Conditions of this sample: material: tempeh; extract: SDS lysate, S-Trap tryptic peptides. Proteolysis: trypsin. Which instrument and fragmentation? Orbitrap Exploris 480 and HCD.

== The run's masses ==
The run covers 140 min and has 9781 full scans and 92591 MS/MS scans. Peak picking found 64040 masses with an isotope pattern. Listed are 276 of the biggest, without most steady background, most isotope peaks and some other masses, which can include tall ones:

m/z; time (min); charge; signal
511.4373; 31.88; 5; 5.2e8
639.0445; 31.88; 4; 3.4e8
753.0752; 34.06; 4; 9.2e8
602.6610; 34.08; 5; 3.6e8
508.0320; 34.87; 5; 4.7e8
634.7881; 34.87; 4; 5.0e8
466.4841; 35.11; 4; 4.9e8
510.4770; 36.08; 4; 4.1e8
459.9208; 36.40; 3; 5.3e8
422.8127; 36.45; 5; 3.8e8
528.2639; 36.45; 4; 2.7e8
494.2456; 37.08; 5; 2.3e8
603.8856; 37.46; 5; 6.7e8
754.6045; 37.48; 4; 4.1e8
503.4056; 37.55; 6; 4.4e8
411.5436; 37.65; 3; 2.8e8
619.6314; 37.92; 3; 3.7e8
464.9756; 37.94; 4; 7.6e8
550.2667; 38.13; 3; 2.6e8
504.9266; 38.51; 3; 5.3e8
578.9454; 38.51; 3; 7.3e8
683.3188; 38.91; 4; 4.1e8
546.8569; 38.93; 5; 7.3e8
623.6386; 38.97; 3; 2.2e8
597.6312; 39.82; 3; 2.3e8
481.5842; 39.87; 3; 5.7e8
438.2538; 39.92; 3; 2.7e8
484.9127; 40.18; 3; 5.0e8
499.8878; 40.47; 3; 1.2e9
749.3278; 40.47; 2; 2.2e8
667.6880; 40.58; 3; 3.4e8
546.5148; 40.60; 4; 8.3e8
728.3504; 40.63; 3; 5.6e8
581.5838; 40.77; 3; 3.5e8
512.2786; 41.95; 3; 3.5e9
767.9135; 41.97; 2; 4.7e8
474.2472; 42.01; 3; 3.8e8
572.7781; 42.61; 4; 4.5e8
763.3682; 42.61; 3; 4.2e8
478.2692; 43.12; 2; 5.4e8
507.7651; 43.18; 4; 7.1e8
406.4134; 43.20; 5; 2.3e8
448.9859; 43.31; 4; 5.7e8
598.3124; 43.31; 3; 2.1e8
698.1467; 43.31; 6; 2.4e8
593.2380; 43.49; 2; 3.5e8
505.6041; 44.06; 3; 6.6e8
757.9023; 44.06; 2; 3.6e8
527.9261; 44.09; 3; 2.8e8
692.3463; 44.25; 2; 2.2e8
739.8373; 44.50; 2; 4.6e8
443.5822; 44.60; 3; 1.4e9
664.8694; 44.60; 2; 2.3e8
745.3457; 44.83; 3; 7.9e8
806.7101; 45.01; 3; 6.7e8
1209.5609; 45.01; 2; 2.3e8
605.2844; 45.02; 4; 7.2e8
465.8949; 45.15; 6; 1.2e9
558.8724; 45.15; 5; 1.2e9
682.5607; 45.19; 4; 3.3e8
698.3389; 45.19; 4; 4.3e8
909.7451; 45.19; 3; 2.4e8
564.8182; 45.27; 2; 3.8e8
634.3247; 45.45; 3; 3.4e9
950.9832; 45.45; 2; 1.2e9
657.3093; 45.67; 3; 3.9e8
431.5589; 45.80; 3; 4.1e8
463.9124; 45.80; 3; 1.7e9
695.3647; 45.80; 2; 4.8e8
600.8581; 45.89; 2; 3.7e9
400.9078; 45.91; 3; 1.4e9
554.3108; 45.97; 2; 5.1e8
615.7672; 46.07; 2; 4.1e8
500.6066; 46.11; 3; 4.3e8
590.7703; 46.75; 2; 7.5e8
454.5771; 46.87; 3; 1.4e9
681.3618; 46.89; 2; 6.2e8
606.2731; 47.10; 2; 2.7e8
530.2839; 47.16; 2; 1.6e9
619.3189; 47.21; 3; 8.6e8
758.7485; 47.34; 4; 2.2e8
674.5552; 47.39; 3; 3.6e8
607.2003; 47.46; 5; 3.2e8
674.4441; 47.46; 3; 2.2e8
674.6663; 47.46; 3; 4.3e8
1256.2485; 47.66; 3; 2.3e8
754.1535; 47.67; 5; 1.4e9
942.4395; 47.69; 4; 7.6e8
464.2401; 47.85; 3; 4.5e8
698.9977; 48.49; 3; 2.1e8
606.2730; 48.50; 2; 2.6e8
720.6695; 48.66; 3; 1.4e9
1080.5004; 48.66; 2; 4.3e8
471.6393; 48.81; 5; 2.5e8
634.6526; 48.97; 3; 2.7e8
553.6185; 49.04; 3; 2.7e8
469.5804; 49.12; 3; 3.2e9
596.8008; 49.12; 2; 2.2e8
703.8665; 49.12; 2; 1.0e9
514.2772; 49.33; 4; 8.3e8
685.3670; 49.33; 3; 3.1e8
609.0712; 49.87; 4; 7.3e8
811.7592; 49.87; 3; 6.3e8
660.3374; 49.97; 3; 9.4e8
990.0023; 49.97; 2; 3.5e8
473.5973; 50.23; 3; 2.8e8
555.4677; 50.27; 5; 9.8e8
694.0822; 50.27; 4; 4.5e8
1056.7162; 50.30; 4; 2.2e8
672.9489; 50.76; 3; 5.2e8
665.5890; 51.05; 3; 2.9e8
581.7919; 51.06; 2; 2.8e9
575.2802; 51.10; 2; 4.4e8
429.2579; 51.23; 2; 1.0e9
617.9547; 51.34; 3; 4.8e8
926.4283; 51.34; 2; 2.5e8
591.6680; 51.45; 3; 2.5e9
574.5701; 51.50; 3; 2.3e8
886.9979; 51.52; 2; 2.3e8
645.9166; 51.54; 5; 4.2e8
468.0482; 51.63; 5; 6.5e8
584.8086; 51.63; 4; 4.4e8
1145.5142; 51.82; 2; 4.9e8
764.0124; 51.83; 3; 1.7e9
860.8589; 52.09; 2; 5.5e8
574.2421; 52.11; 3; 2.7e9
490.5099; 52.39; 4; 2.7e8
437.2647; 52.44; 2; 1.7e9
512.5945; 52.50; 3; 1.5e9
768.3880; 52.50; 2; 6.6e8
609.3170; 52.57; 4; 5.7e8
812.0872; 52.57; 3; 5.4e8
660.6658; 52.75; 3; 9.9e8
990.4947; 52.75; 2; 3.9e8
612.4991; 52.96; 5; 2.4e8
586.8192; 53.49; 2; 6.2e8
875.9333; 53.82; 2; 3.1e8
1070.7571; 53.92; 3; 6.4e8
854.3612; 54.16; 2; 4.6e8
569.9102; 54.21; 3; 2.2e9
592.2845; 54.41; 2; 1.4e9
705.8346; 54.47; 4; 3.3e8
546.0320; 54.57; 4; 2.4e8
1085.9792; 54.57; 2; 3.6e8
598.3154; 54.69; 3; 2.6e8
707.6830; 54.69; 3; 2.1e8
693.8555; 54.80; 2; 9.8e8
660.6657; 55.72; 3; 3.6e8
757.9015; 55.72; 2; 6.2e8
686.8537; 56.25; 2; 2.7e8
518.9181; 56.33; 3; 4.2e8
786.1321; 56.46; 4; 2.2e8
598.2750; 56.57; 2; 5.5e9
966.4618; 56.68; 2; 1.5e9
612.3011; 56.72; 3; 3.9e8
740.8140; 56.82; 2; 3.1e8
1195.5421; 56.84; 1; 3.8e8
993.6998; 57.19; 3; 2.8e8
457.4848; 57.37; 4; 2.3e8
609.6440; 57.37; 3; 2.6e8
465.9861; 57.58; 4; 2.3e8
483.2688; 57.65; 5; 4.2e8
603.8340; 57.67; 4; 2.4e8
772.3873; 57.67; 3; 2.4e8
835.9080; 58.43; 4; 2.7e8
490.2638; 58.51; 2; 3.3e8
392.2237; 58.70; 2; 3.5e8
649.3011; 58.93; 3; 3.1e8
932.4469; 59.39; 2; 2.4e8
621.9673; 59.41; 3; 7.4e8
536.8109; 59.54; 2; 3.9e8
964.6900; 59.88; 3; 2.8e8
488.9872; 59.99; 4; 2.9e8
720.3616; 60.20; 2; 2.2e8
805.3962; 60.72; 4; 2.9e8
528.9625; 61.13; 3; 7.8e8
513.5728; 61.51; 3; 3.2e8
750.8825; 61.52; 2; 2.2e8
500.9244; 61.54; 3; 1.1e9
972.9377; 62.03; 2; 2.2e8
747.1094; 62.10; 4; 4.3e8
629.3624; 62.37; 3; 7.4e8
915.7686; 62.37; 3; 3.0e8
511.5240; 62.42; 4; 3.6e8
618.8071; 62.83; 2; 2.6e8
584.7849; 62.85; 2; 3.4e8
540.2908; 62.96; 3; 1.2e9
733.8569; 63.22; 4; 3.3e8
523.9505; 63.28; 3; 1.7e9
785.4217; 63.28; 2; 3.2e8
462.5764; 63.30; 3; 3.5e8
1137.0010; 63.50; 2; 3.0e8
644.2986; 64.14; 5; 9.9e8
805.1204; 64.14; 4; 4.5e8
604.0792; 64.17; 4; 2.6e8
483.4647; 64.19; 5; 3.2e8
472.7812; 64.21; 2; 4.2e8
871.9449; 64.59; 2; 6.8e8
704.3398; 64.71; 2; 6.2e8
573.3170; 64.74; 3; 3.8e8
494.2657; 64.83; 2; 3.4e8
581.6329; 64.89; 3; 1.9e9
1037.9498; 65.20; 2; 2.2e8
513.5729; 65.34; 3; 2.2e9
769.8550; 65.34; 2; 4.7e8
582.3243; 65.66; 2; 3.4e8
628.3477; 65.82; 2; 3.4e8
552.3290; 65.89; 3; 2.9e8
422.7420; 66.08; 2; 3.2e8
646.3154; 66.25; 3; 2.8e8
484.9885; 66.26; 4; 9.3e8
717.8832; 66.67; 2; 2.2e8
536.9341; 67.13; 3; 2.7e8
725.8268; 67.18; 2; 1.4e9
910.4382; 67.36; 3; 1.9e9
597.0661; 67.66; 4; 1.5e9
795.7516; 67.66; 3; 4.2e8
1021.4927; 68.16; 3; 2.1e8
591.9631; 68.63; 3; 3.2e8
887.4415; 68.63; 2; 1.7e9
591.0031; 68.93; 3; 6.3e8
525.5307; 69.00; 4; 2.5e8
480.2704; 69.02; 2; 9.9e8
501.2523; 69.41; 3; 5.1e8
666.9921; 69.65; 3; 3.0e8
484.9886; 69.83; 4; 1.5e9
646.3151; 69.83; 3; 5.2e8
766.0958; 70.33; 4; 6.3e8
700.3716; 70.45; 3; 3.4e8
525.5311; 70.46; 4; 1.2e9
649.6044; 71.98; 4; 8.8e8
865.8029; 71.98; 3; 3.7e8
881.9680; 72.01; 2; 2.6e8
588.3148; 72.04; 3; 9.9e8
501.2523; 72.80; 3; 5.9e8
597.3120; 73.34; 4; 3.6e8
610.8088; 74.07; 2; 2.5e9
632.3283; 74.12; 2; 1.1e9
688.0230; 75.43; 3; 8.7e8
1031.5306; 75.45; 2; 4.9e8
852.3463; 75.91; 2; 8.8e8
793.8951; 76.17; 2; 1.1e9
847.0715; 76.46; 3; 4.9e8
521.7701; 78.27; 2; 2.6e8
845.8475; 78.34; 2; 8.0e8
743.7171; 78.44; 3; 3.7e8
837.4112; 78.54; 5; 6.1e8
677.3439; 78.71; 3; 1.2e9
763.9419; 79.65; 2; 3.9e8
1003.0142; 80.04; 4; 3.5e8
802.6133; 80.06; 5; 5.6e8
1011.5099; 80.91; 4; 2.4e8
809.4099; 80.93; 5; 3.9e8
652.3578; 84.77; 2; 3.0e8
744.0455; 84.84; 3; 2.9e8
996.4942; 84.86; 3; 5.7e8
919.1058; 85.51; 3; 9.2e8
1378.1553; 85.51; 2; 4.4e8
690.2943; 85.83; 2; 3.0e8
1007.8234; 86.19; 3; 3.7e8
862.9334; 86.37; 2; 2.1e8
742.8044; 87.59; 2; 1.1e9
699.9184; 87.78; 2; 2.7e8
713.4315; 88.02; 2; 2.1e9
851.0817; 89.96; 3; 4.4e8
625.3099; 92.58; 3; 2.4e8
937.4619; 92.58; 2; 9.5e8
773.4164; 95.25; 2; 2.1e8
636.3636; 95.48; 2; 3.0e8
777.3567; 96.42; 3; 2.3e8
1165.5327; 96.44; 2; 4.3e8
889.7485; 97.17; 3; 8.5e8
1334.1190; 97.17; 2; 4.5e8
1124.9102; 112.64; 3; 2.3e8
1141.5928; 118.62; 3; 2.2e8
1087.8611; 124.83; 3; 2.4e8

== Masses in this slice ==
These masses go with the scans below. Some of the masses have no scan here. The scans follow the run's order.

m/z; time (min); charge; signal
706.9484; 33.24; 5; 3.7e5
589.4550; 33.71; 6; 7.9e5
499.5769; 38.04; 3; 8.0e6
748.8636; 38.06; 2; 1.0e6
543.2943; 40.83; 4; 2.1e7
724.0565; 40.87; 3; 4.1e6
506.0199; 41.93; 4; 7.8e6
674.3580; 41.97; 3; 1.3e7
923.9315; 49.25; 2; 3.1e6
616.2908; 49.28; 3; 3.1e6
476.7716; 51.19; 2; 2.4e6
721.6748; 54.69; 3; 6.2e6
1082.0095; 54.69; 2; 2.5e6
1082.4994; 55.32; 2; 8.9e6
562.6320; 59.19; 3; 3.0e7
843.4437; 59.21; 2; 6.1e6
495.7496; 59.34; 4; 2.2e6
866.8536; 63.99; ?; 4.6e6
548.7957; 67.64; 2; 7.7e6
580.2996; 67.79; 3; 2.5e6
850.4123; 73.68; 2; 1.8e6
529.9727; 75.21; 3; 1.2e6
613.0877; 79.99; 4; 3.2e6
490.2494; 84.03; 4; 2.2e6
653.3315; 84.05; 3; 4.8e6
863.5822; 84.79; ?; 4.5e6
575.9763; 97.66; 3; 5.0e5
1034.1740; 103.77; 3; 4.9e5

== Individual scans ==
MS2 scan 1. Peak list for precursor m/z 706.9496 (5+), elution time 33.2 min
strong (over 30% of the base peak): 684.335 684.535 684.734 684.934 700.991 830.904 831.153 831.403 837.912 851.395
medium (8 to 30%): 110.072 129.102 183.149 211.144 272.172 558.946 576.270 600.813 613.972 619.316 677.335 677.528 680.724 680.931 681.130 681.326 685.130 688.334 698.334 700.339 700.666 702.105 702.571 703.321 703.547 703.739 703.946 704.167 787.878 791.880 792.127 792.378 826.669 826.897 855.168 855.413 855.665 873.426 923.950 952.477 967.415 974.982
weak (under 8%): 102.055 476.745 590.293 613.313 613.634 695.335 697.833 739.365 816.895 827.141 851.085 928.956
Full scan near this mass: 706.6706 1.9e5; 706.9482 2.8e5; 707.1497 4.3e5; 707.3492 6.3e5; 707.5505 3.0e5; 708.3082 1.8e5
Fragment annotation: y8+ 952.477, y8++ 476.745, y12++ 688.334, y15++ +PTT 837.912, y15+++ 558.946, y16++ +A 873.426, y17++ +T 923.950, b2+ +LP 211.144, b16++ 792.378, b19++ +TTA 928.956, y1-H2O+ 129.102, a2+ 183.149, p-NH3^5 703.547, imm(E) 102.055, imm(H) 110.072
Best candidate: LPGVGGGNNNKEHAHTTTAPTTATNHPADQHEKK
Confidence: 60%

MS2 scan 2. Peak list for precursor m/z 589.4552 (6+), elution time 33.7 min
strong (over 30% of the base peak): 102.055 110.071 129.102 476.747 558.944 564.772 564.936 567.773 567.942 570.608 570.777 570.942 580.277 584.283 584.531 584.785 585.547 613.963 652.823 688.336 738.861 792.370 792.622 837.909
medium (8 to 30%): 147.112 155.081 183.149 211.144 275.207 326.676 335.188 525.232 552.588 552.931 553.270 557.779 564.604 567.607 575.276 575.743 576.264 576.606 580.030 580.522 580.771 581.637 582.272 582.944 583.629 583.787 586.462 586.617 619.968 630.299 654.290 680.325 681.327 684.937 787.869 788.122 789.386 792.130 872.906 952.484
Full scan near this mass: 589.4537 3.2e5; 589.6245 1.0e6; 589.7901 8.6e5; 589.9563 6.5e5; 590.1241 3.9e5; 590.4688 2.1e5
Fragment annotation: y1+ +K 147.112, y2+ +K 275.207, y5++ +QHE 335.188, y8+ +PAD 952.484, y8++ 476.747, y11++ +TNH 652.823, y12++ +A 688.336, y13++ +T 738.861, y14++ +T 789.386, y15++ +P 837.909, y15+++ 558.944, y33^6 570.608, b2+ +LP 211.144, b19+++ 619.968, y1-H2O+ 129.102, y5-NH3++ 326.676, a2+ 183.149, p-NH3^6 586.617, imm(E) 102.055, imm(H) 110.071, y33^6 isotope 570.777, y33^6 2nd isotope 570.942
Best candidate: LPGVGGGNNN(+0.98)KEHAHTTTAPTTATNHPADQHEKK
Confidence: 25%
Competing matches: LPGVGGGNN(+0.98)NKEHAHTTTAPTTATNHPADQHEKK 25%; LPGVGGGN(+0.98)NNKEHAHTTTAPTTATNHPADQHEKK 25%; LPGVGGGNNNKEHAHTTTAPTTATNHPADQHEKK via the M+1 peak 10%

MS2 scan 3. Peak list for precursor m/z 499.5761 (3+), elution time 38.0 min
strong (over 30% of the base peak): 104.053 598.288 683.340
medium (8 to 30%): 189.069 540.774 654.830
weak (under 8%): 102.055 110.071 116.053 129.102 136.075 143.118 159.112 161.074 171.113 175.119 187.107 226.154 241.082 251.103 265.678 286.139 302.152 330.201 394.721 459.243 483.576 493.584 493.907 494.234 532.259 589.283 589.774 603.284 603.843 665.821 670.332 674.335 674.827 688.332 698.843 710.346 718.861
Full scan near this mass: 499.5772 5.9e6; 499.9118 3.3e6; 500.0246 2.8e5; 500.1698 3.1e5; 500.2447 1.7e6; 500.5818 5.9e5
Fragment annotation: y1+ +R 175.119, y4++ +RKA 265.678, y5++ +E 330.201, y6++ +E 394.721, y7++ +E 459.243, y8++ +Y 540.774, y9++ +D 598.288, y10++ +I 654.830, y11++ +G 683.340, b2+ +MG 189.069, b3+ +I 302.152, y8-NH3++ 532.259, y9-H2O++ 589.283, y9-NH3++ 589.774, y11-H2O++ 674.335, y11-NH3++ 674.827, a2+ 161.074, internal GI-CO 143.118, internal GI 171.113, internal GID 286.139, imm(E) 102.055, imm(M) 104.053, imm(Y) 136.075
Best candidate: MGIDYEEERKAR
Confidence: 99%

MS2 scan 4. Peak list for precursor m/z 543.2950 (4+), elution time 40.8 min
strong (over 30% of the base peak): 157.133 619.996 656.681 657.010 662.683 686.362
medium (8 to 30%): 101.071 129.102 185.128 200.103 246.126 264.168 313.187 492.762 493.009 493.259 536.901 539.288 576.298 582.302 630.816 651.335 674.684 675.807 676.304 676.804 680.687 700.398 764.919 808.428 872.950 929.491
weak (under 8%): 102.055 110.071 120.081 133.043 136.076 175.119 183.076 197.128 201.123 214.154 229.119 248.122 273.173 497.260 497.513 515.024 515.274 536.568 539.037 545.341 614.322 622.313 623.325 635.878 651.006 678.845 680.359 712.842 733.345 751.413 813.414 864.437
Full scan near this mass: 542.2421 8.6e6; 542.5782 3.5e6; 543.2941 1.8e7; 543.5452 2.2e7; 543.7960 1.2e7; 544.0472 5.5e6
Fragment annotation: y1+ +R 175.119, y4+ +EKL 545.341, y4++ 273.173, y10++ 630.816, y12++ +KL 751.413, y13++ +N 808.428, y13+++ 539.288, y14++ +E 872.950, y14+++ 582.302, y15++ +I 929.491, y15+++ 619.996, y16+++ +Q 662.683, y16++++ 497.260, y17+++ +A 686.362, y17++++ 515.024, b2+ +LA 185.128, b3+ +Q 313.187, b14++ 813.414, y4-H2O++ 264.168, y11-NH3++ 678.845, y14-NH3++ 864.437, a2+ 157.133, p-NH3++++ 539.037, internal AQ 200.103, internal LS 201.123, imm(Q) 101.071, imm(E) 102.055, y16++++ isotope 497.513, y17++++ isotope 515.274
Best candidate: LAQIENKLSERNNDEKLR
Confidence: 99%

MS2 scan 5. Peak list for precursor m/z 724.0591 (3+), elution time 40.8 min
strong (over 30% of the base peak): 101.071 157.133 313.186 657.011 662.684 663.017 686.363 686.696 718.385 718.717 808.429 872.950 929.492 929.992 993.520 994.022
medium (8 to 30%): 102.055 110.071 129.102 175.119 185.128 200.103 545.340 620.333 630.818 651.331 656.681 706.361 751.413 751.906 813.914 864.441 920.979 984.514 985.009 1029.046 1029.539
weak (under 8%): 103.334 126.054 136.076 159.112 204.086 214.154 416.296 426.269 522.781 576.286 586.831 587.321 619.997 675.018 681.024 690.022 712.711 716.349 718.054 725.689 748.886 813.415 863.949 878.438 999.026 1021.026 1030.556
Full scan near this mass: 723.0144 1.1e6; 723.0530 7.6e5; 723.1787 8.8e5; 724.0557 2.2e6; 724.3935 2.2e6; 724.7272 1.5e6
Same neutral mass as scan 4, at another charge and at about the same time. The peaks in common include scan 4's y10++, y12++, y13++, y14++, y15++, y15+++, y16+++ and y17+++.
Fragment annotation: y1+ +R 175.119, y3+ +KL 416.296, y4+ +E 545.340, y8++ 522.781, y10++ +SE 630.818, y12++ +KL 751.413, y13++ +N 808.429, y14++ +E 872.950, y15++ +I 929.492, y15+++ 619.997, y16++ +Q 993.520, y16+++ 662.684, y17++ +A 1029.046, y17+++ 686.363, b2+ +LA 185.128, b3+ +Q 313.186, b4+ +I 426.269, b14++ 813.415, y14-H2O++ 863.949, y14-NH3++ 864.441, y15-NH3++ 920.979, y16-H2O++ 984.514, y16-NH3++ 985.009, a2+ 157.133, p-H2O+++ 718.054, p-NH3+++ 718.385, internal AQ 200.103, imm(Q) 101.071, imm(E) 102.055, y15+++ isotope 620.333, y16+++ isotope 663.017, y17+++ isotope 686.696, p-NH3+++ isotope 718.717, b14++ isotope 813.914, y15++ isotope 929.992, y16++ isotope 994.022
Best candidate: LAQIENKLSERNNDEKLR
Confidence: 99%

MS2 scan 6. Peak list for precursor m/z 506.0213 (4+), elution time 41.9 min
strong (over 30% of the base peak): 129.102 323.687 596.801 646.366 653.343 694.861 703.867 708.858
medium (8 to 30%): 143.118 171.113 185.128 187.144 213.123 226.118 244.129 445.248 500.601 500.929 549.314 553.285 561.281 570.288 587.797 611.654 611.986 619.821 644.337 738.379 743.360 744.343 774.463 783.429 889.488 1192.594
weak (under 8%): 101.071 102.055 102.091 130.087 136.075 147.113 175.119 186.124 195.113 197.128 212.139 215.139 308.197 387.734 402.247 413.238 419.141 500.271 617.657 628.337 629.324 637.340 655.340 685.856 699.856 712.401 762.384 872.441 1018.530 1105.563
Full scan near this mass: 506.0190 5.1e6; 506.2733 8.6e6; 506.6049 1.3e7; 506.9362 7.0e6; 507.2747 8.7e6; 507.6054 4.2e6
Fragment annotation: y1+ +K 147.113, y8+ 738.379, y12++ 570.288, y13++ +V 619.821, y14++ +A 655.340, y16++ +DV 762.384, y19+++ +QAK 617.657, b2+ +AV 171.113, b7+ 712.401, b8+ +A 783.429, y1-H2O+ 129.102, y1-NH3+ 130.087, y12-H2O++ 561.281, a2+ 143.118, imm(Q) 101.071, imm(E) 102.055, imm(Y) 136.075
Best candidate: AVQAKDVAVESGKSAAGYAAK
Confidence: 90%

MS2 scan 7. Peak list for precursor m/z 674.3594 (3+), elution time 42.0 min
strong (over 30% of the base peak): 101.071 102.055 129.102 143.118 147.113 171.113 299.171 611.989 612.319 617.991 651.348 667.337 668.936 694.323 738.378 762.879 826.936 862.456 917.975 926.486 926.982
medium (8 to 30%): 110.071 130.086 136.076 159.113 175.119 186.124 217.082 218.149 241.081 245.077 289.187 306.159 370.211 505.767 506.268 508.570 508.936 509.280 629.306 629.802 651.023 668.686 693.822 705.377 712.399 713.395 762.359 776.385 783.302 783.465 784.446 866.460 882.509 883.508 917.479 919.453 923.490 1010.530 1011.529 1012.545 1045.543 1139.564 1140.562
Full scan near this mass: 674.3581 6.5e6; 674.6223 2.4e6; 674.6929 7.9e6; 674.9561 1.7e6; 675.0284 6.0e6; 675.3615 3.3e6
Same neutral mass as scan 6, at another charge and at about the same time. The peaks in common include scan 6's b2+, b7+, y1+ and y8+.
Fragment annotation: y1+ +K 147.113, y2+ +A 218.149, y3+ +A 289.187, y5+ +GY 509.280, y7+ +AA 651.348, y8+ +S 738.378, y9+ +K 866.460, y10+ +G 923.490, y11+ +S 1010.530, y11++ 505.767, y12+ +E 1139.564, b2+ +AV 171.113, b3+ +Q 299.171, b4+ +A 370.211, b7+ +KDV 712.399, b9+ +AV 882.509, b10+ +E 1011.529, b10++ 506.268, y1-H2O+ 129.102, y1-NH3+ 130.086, y19-NH3++ 917.479, a2+ 143.118, p-NH3+++ 668.686, imm(Q) 101.071, imm(E) 102.055, imm(Y) 136.076
Best candidate: AVQAKDVAVESGKSAAGYAAK
Confidence: 99%

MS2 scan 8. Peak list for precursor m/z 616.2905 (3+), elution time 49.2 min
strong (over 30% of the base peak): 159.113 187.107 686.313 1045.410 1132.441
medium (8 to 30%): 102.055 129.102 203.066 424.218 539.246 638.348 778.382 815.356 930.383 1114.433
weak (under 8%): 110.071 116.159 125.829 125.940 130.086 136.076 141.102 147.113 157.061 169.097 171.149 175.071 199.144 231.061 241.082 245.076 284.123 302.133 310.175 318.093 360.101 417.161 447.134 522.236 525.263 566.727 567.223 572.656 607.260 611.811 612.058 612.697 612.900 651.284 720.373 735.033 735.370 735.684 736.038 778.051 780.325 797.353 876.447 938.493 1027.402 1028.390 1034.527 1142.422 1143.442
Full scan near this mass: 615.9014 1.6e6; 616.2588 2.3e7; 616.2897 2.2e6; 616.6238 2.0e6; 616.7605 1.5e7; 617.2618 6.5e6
Fragment annotation: y1+ +K 147.113, y5+ 525.263, y6+ +L 638.348, y10+ 938.493, b4+ 522.236, b5+ +E 651.284, b6+ +E 780.325, y1-H2O+ 129.102, y1-NH3+ 130.086, imm(E) 102.055, imm(H) 110.071
Best candidate: HQQQEEEGGSVLSGFSK
Confidence: 90%

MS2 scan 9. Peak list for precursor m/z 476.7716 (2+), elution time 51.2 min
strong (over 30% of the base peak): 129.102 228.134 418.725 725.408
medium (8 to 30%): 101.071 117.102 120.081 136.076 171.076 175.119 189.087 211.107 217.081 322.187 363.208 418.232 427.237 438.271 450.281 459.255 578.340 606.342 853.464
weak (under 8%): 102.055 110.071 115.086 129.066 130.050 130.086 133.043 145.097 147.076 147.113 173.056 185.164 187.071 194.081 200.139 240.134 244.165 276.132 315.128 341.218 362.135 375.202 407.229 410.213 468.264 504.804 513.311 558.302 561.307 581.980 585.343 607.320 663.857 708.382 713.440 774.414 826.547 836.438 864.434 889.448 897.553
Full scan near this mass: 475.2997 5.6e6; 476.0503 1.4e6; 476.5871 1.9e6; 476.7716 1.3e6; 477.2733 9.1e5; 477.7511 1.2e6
Fragment annotation: y1+ +R 175.119, y2+ +F 322.187, y3+ +K 450.281, y4+ +Q 578.340, y5+ +F 725.408, y5++ 363.208, y6+ +Q 853.464, y6++ 427.237, b2+ +VQ 228.134, b3+ +F 375.202, y5-NH3+ 708.382, y6-NH3+ 836.438, y6-NH3++ 418.725, b2-NH3+ 211.107, a2+ 200.139, internal QF 276.132, imm(Q) 101.071, imm(F) 120.081
Best candidate: VQFQKFR
Confidence: 99%

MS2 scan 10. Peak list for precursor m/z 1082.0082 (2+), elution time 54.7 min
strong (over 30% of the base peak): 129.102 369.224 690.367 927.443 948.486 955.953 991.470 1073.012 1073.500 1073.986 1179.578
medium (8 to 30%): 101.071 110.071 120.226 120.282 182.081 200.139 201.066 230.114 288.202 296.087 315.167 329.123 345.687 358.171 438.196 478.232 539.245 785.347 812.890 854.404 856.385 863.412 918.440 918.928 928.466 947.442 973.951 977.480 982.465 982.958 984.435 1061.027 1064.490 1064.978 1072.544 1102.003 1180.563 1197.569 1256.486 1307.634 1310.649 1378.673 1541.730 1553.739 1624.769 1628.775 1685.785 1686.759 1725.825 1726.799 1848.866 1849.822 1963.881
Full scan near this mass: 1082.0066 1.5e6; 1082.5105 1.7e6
Fragment annotation: y1+ +Y 182.081, y4+ +QGA 438.196, y5+ +T 539.245, y11+ 1179.578, y12+ +Q 1307.634, y13+ +A 1378.673, y14+ +Y 1541.730, y15+ +S 1628.775, y16+ +G 1685.785, y17+ +Y 1848.866, y18+ +D 1963.881, b2+ +AK 200.139, b3+ +D 315.167, b4+ +Y 478.232, b7+ +GSY 785.347, b8+ +A 856.385, b9+ +Q 984.435, b11+ +GR 1197.569, b12+ +I 1310.649, b14+ +NE 1553.739, b15+ +A 1624.769, b15++ 812.890, b16+ +T 1725.825, b16++ 863.412, b17++ +Q 927.443, b18++ +G 955.953, b19++ +A 991.470, b16-H2O++ 854.404, b17-H2O++ 918.440, b17-NH3++ 918.928, b18-NH3++ 947.442, b19-H2O++ 982.465, b19-NH3++ 982.958, p-H2O++ 1073.012, p-NH3++ 1073.500, internal TQ 230.114, internal ATQG 358.171, imm(Q) 101.071
Best candidate: AKDYGSYAQGRINEATQGAY
Confidence: 99%

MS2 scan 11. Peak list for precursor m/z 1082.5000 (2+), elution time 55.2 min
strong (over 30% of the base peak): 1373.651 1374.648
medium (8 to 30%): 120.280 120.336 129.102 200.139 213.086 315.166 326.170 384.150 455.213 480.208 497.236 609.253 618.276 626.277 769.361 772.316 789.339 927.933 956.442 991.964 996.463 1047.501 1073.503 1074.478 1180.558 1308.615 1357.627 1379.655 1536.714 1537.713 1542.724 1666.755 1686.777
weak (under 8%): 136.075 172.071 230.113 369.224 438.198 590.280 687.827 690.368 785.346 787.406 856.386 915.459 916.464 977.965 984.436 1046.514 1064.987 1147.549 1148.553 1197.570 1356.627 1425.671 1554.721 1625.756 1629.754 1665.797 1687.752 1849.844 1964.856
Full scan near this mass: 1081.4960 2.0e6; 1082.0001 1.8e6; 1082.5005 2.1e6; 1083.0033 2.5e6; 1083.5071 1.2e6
Compared with scan 10, this peptide measures about 0.98 Da heavier. The peaks in common include that scan's b2+, b3+, b7+, b8+, b9+, b11+ and y4+. Shifted by that mass, divided by the ion's charge: scan 10's b14+ to 1554.721, b15+ to 1625.756, b17++ to 927.933, b18++ to 956.442, b19++ to 991.964.
Fragment annotation: y4+ 438.198, y11+ 1180.558, y12+ +Q 1308.615, y13+ +A 1379.655, y14+ +Y 1542.724, y15+ +S 1629.754, y16+ +G 1686.777, y17+ +Y 1849.844, y18+ +D 1964.856, b2+ +AK 200.139, b3+ +D 315.166, b7+ 785.346, b8+ +A 856.386, b9+ +Q 984.436, b11+ +GR 1197.570, b13+ +IN(+0.98) 1425.671, b14+ +E 1554.721, b15+ +A 1625.756, b17++ +TQ 927.933, b18++ +G 956.442, b19++ +A 991.964, b11-H2O++ 590.280, b14-H2O+ 1536.714, b14-NH3+ 1537.713, b14-NH3++ 769.361, p-H2O++ 1073.503, imm(Y) 136.075
Best candidate: AKDYGSYAQGRIN(+0.98)EATQGAY
Confidence: 98%

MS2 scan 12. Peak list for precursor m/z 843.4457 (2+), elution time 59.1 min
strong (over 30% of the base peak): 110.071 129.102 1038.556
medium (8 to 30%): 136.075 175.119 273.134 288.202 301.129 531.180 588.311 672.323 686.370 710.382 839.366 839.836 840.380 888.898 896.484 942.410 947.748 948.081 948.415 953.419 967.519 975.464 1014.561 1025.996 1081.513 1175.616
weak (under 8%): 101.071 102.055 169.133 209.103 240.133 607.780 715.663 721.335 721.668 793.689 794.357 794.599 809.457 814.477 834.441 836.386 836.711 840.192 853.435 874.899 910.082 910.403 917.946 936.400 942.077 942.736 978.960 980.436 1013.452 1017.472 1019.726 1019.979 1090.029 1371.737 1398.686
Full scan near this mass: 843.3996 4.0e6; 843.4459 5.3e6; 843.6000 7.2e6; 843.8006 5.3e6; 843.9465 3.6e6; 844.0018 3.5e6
Fragment annotation: y1+ +R 175.119, y2+ +L 288.202, y8+ 814.477, y10+ +AE 1014.561, b14+ 1398.686, p-H2O++ 834.441, imm(E) 102.055
Best candidate: AVTREDAEGVIGAELR
Confidence: 90%
Likely co-fragmented peptide: HYDDQGRKVDEYGNVEKQTDEYGNPVHAASVTYVATR, charge 5, m/z 843.20; its peaks: b2+ 301.129, b4+ 531.180, y6+ 710.382, y8+ 896.484, y9+ 967.519, y10+ 1038.556, y11+ 1175.616, y13+ 1371.737

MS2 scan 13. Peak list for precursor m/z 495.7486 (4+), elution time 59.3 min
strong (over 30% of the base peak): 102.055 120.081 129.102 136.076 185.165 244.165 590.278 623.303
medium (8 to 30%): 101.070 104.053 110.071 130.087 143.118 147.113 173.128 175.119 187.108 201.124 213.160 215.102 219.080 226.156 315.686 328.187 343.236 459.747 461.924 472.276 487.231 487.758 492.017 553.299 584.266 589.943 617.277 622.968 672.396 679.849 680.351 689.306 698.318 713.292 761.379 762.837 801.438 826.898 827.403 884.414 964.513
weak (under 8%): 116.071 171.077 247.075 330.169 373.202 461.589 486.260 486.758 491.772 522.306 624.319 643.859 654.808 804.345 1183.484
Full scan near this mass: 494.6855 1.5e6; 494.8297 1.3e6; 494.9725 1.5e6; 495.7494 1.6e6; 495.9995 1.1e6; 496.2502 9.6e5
Fragment annotation: y1+ +K 147.113, y2+ +P 244.165, y3+ +V 343.236, y4+ +E 472.276, y6+ +SI 672.396, y7+ +E 801.438, y8+ +Y 964.513, y11++ +KEH 679.849, y12++ +Y 761.379, y13++ +M 826.898, y14++ +D 884.414, y14+++ 589.943, y15+++ +V 622.968, b2+ +LV 213.160, b3+ +D 328.187, b9++ 590.278, b10++ +E 654.808, b11++ +S 698.318, y1-H2O+ 129.102, y1-NH3+ 130.087, y2-H2O+ 226.156, b11-H2O++ 689.306, a2+ 185.165, internal SI-CO 173.128, internal VD-CO 187.108, internal SI 201.124, internal VD 215.102, internal DM-CO 219.080, internal DM 247.075, imm(E) 102.055, imm(M) 104.053, imm(H) 110.071, imm(Y) 136.076, y15+++ isotope 623.303, y11++ isotope 680.351, y13++ isotope 827.403
Best candidate: LVDMYKEHYESIEVPK
Confidence: 99%

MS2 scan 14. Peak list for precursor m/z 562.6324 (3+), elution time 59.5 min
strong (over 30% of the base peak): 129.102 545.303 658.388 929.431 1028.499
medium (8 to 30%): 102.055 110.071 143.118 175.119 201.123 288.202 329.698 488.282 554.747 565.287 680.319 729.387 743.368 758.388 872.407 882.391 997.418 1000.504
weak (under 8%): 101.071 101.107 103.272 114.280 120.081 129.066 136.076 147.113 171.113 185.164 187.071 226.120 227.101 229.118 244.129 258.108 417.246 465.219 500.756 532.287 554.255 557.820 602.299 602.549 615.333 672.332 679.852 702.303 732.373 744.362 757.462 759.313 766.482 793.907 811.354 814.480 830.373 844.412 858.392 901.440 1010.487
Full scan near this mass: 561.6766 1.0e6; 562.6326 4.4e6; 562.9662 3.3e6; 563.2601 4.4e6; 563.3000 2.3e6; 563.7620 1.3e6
Same neutral mass as scan 12, in a different charge state and at about the same time. The peaks in common include scan 12's y1+, y2+ and y8+.
Fragment annotation: y1+ +R 175.119, y2+ +L 288.202, y3+ +E 417.246, y4+ +A 488.282, y5+ +G 545.303, y6+ +I 658.388, y6++ 329.698, y7+ +V 757.462, y8+ +G 814.480, y14++ 758.388, b2+ +AV 171.113, b6+ 672.332, b7+ +A 743.368, b8+ +E 872.407, b9+ +G 929.431, b9++ 465.219, b10+ +V 1028.499, b10-H2O+ 1010.487, a2+ 143.118, a8+ 844.412, a9+ 901.440, a10+ 1000.504, internal GA-CO 101.071, internal GA 129.066, internal DA 187.071, internal VT 201.123, internal AEG 258.108, imm(E) 102.055
Best candidate: AVTREDAEGVIGAELR
Confidence: 99%

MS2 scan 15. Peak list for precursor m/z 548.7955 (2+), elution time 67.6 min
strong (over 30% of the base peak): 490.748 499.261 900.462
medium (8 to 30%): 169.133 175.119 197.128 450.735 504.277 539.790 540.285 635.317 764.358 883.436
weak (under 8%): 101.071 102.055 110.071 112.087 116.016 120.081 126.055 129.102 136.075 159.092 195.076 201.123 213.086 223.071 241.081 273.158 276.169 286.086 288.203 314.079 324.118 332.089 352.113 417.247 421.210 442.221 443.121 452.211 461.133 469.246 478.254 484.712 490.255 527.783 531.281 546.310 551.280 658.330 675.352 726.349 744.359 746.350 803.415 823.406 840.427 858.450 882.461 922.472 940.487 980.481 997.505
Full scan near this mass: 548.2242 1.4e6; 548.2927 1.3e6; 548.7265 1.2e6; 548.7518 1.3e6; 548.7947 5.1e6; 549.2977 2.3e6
Fragment annotation: y1+ +R 175.119, y4+ +SQR 546.310, y5+ +E 675.352, y6+ +Q 803.415, y7+ +P 900.462, y7++ 450.735, y8++ +P 499.261, b2+ +VP 197.128, b5+ +PQE 551.280, b8+ +SQR 922.472, y5-NH3+ 658.330, y7-NH3+ 883.436, y7-NH3++ 442.221, y8-NH3+ 980.481, y8-H2O++ 490.255, y8-NH3++ 490.748, b3-H2O+ 276.169, a2+ 169.133, p-H2O++ 539.790, p-NH3++ 540.285, internal PPQE 452.211, internal PQESQR 726.349, imm(Q) 101.071, imm(E) 102.055, imm(R-NH3) 112.087
Best candidate: VPPQESQRR
Confidence: 99%

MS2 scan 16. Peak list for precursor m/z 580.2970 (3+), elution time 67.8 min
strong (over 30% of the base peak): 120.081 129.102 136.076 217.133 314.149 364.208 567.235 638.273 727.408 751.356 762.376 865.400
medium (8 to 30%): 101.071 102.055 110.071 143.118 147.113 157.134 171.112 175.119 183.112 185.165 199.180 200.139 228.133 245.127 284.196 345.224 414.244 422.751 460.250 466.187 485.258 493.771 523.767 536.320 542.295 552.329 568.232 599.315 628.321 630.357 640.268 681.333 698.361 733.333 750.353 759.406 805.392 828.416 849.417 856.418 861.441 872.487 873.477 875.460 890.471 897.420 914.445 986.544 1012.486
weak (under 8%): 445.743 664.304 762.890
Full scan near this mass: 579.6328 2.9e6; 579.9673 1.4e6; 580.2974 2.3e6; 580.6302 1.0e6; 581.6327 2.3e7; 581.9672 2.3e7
Fragment annotation: y1+ +R 175.119, y3+ +IG 345.224, y4+ +D 460.250, y6+ +GI 630.357, y7+ +P 727.408, y7++ 364.208, y8+ +Y 890.471, y8++ 445.743, b7+ 750.353, b8+ +V 849.417, b9+ +Y 1012.486, b7-NH3+ 733.333, a1+ 101.071, imm(H) 110.071, imm(Y) 136.076
Best candidate: QQHDAIGVYPGIDIGR
Confidence: 90%
Likely co-fragmented peptide: KMEKELINLATMC(+57.02)R, charge 3, m/z 579.63; its peaks: y3+ 466.187, y4+ 567.235, y5+ 638.273, y6+ 751.356, b6+ 759.406, y7+ 865.400, b7+ 872.487

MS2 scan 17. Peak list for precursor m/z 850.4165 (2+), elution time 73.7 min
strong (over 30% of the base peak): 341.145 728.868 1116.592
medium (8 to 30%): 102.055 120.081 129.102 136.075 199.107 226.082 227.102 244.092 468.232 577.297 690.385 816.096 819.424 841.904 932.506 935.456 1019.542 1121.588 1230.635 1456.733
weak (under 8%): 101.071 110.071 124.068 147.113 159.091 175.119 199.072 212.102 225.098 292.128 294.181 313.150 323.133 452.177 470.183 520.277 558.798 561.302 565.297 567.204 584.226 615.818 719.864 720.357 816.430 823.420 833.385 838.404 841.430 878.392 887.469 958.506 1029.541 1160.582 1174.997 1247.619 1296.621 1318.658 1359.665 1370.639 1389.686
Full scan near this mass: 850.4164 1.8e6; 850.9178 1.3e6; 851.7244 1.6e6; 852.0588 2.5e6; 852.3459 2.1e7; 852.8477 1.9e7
Fragment annotation: y1+ +K 147.113, y2+ +F 294.181, y4+ +PE 520.277, y5+ +G 577.297, y6+ +L 690.385, y7+ +E 819.424, y8+ +I 932.506, y9+ +S 1019.542, y10+ +P 1116.592, y10++ 558.798, y11+ +N 1230.635, y11++ 615.818, y12+ +E 1359.665, y13+ +P 1456.733, y13++ 728.868, b2+ +EN 244.092, b3+ +P 341.145, b4+ +E 470.183, b5+ +N 584.226, y1-H2O+ 129.102, y13-H2O++ 719.864, y13-NH3++ 720.357, b2-H2O+ 226.082, b3-H2O+ 323.133, b4-H2O+ 452.177, b5-NH3+ 567.204, a1+ 102.055, a3+ 313.150, p-NH3++ 841.904, internal PE-CO 199.107, internal NP 212.102, internal PE 227.102, imm(F) 120.081
Best candidate: ENPENPSIELGPEFK
Confidence: 90%

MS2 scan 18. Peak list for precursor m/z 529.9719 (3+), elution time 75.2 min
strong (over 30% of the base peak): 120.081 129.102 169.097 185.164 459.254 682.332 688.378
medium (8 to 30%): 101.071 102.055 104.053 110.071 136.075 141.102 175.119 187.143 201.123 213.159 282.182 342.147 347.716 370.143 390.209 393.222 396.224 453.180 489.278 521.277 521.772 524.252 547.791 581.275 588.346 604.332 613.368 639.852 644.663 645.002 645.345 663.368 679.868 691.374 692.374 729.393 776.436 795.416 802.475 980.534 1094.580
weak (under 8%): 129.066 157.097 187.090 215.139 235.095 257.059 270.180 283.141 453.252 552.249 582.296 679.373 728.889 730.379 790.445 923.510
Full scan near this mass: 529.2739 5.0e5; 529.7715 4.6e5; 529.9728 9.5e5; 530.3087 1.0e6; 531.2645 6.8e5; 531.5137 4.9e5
Fragment annotation: y1+ +R 175.119, y3+ +AF 393.222, y6+ +TGM 682.332, y7+ +L 795.416, y8+ +K 923.510, y9+ +G 980.534, y10+ +N 1094.580, y10++ 547.791, y11++ +L 604.332, y12++ +A 639.852, y13++ +P 688.378, y13+++ 459.254, b2+ +VL 213.159, y8-H2O++ 453.252, y13-H2O++ 679.373, y13-NH3++ 679.868, a2+ 185.164, internal PA-CO 141.102, internal PA 169.097, internal LT-CO 187.143, internal LT 215.139, internal LPA 282.182, internal PALN 396.224, imm(M) 104.053, imm(F) 120.081
Best candidate: VLPALNGKLTGMAFR
Confidence: 99%

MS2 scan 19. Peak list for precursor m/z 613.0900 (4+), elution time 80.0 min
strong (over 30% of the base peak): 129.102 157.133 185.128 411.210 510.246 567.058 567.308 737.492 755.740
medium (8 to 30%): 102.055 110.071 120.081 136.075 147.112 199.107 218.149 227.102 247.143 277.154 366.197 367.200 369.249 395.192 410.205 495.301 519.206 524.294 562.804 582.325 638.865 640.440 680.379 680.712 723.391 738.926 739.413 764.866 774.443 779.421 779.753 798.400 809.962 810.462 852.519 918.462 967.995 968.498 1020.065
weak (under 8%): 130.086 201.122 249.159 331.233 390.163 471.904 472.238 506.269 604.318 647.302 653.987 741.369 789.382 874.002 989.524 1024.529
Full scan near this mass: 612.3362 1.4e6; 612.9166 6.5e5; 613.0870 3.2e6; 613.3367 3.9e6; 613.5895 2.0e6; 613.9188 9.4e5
Fragment annotation: y1+ +K 147.112, y2+ +A 218.149, y3+ +L 331.233, y6+ +PIV 640.440, y7+ +P 737.492, y7++ 369.249, y8+ +D 852.519, y11++ +SSH 582.325, y12++ +L 638.865, y14++ +SI 738.926, y15++ +A 774.443, y16++ +A 809.962, y17++ +K 874.002, y19++ +YE 1020.065, y19+++ 680.379, y20+++ +E 723.391, y21+++ +P 755.740, y21++++ 567.058, y22+++ +A 779.421, b2+ +LA 185.128, y1-H2O+ 129.102, y1-NH3+ 130.086, y2-NH3+ 201.122, a2+ 157.133, internal PE-CO 199.107, internal PE 227.102, internal PEY 390.163, internal PEYE 519.206, internal PEYEK 647.302, imm(E) 102.055, imm(H) 110.071, imm(Y) 136.075, y21++++ isotope 567.308, y19+++ isotope 680.712, y22+++ isotope 779.753, y16++ isotope 810.462
Best candidate: LAPEYEKAASILSSHDPPIVLAK
Confidence: 99%

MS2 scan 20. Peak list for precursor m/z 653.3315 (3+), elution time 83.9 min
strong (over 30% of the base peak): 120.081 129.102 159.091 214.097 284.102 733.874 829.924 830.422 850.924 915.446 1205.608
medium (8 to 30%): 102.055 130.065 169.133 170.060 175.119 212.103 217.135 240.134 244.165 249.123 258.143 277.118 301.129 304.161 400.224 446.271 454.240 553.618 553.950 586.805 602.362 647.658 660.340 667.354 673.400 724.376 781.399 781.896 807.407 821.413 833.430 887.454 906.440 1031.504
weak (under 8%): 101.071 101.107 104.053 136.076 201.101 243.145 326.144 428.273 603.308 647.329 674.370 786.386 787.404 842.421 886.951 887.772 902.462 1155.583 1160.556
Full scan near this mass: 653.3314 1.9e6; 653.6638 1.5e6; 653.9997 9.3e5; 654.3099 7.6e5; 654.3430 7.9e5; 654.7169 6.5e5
Fragment annotation: y1+ +R 175.119, y2+ +E 304.161, y6++ 400.224, y9++ +PFE 586.805, y10++ +F 660.340, y11++ +F 733.874, y12++ +F 807.407, y13++ +S 850.924, y14++ +E 915.446, b2+ +KE 258.143, b6+ 786.386, y9-NH3+ 1155.583, y14-H2O++ 906.440, b2-H2O+ 240.134, a1+ 101.107, p-H2O+++ 647.329, p-NH3+++ 647.658, imm(E) 102.055, imm(F) 120.081
Best candidate: KESFFFPFELPREER
Confidence: 99%

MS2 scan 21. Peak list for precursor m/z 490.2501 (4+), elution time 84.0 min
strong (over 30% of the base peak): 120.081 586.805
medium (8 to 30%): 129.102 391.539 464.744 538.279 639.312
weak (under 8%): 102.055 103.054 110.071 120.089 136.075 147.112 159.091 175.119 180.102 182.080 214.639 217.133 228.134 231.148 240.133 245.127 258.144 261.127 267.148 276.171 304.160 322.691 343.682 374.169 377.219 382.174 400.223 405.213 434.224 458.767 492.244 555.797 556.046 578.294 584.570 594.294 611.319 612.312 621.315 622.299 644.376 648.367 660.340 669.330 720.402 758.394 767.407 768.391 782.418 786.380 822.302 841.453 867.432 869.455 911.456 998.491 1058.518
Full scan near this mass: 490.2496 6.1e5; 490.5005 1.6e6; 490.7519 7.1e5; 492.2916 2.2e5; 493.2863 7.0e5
The same neutral mass as scan 20, at another charge and at about the same time. Recurring here: that scan's b2+, b6+, y1+, y2+, y6++, y9++ and y10++.
Fragment annotation: y1+ +R 175.119, y2+ +E 304.160, y5++ +PRE 343.682, y6++ +L 400.223, y7++ +E 464.744, y8++ +F 538.279, y9++ +P 586.805, y9+++ 391.539, y10++ +F 660.340, b2+ +KE 258.144, b4+ +SF 492.244, b5+ +F 639.312, b6+ +F 786.380, y5-NH3+ 669.330, y6-NH3+ 782.418, y7-NH3+ 911.456, y8-NH3+ 1058.518, y9-NH3++ 578.294, b2-H2O+ 240.133, a5+ 611.319, internal FP-CO 217.133, internal FP 245.127, internal PFE 374.169, internal SFF 382.174, imm(E) 102.055, imm(F) 120.081
Best candidate: KESFFFPFELPREER
Confidence: 99%

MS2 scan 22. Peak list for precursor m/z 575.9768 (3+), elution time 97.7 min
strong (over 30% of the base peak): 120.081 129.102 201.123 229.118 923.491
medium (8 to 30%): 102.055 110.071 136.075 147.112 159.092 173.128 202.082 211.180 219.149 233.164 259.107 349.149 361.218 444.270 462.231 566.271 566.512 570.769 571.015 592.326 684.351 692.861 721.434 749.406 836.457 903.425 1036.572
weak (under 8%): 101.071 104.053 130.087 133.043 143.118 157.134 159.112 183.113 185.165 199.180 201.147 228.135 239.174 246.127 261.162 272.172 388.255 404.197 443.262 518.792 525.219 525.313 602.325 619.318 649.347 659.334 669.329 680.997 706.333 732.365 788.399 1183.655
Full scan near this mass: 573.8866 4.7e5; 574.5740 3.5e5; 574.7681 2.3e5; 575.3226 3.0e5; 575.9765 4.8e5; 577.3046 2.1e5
Fragment annotation: y1+ +K 147.112, y4+ +GAI 388.255, y5+ +H 525.313, y7+ +PV 721.434, y7++ 361.218, y8+ +D 836.457, y9+ +S 923.491, y10+ +L 1036.572, y10++ 518.792, y11+ +F 1183.655, y11++ 592.326, y12++ +N 649.347, y13++ +S 692.861, y14++ +I 749.406, b2+ +DL 229.118, y1-H2O+ 129.102, y1-NH3+ 130.087, y13-NH3++ 684.351, a2+ 201.123, internal SN 202.082, internal SNF 349.149, internal ISNF 462.231, imm(H) 110.071, imm(F) 120.081
Best candidate: DLISNFLSDPVHGAIK
Confidence: 99%

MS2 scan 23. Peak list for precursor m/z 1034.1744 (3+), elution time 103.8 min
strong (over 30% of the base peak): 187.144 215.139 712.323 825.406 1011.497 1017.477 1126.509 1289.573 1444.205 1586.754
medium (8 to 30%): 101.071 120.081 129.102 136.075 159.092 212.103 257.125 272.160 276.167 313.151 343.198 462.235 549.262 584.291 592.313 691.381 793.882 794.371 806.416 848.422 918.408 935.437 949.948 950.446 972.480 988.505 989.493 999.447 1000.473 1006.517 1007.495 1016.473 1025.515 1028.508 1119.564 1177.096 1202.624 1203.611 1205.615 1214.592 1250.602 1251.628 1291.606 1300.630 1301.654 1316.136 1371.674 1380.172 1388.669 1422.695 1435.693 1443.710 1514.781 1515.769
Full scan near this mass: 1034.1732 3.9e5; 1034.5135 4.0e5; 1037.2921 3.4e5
Fragment annotation: y2+ +TR 276.167, y4+ +GE 462.235, y5+ +S 549.262, y6+ +Y 712.323, y7+ +L 825.406, y8+ +W 1011.497, y9+ +D 1126.509, y10+ +Y 1289.573, y11+ +V 1388.669, y13+ +PT 1586.754, y13++ 793.882, y16++ +PNT 949.948, y25++ 1443.710, b2+ +TI 215.139, b3+ +G 272.160, b4+ +A 343.198, b11+ 1202.624, b14+ +PNT 1514.781, b15++ +P 806.416, b6-H2O+ 584.291, b16-NH3++ 848.422, a2+ 187.144, p-NH3+++ 1028.508, internal PN 212.103, internal GAQ 257.125, internal PNT 313.151, imm(Q) 101.071, imm(F) 120.081, imm(Y) 136.075, imm(W) 159.092, y16++ isotope 950.446, y25++ isotope 1444.205
Best candidate: TIGAQMFDKPLPNTPTVYDWLYSGETR
Confidence: 99%

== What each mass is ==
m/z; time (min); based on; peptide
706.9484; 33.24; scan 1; LPGVGGGNNNKEHAHTTTAPTTATNHPADQHEKK (uncertain)
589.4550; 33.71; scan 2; LPGVGGGNNN(+0.98)KEHAHTTTAPTTATNHPADQHEKK (only a guess)
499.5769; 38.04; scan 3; MGIDYEEERKAR
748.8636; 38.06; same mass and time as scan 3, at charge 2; MGIDYEEERKAR
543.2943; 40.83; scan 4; LAQIENKLSERNNDEKLR
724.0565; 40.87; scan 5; LAQIENKLSERNNDEKLR
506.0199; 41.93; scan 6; AVQAKDVAVESGKSAAGYAAK
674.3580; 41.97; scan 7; AVQAKDVAVESGKSAAGYAAK
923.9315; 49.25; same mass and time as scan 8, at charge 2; HQQQEEEGGSVLSGFSK
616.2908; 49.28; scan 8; HQQQEEEGGSVLSGFSK
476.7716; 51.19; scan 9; VQFQKFR
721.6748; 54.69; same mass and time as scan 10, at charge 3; AKDYGSYAQGRINEATQGAY
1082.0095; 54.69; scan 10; AKDYGSYAQGRINEATQGAY
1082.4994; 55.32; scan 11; AKDYGSYAQGRIN(+0.98)EATQGAY
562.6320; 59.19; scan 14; AVTREDAEGVIGAELR
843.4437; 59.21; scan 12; AVTREDAEGVIGAELR
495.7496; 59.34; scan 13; LVDMYKEHYESIEVPK
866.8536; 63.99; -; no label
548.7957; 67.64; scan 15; VPPQESQRR
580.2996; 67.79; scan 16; QQHDAIGVYPGIDIGR
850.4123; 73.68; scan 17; ENPENPSIELGPEFK
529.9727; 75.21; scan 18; VLPALNGKLTGMAFR
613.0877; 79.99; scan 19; LAPEYEKAASILSSHDPPIVLAK
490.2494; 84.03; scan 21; KESFFFPFELPREER
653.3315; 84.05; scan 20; KESFFFPFELPREER
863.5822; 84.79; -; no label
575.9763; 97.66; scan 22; DLISNFLSDPVHGAIK
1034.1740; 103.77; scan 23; TIGAQMFDKPLPNTPTVYDWLYSGETR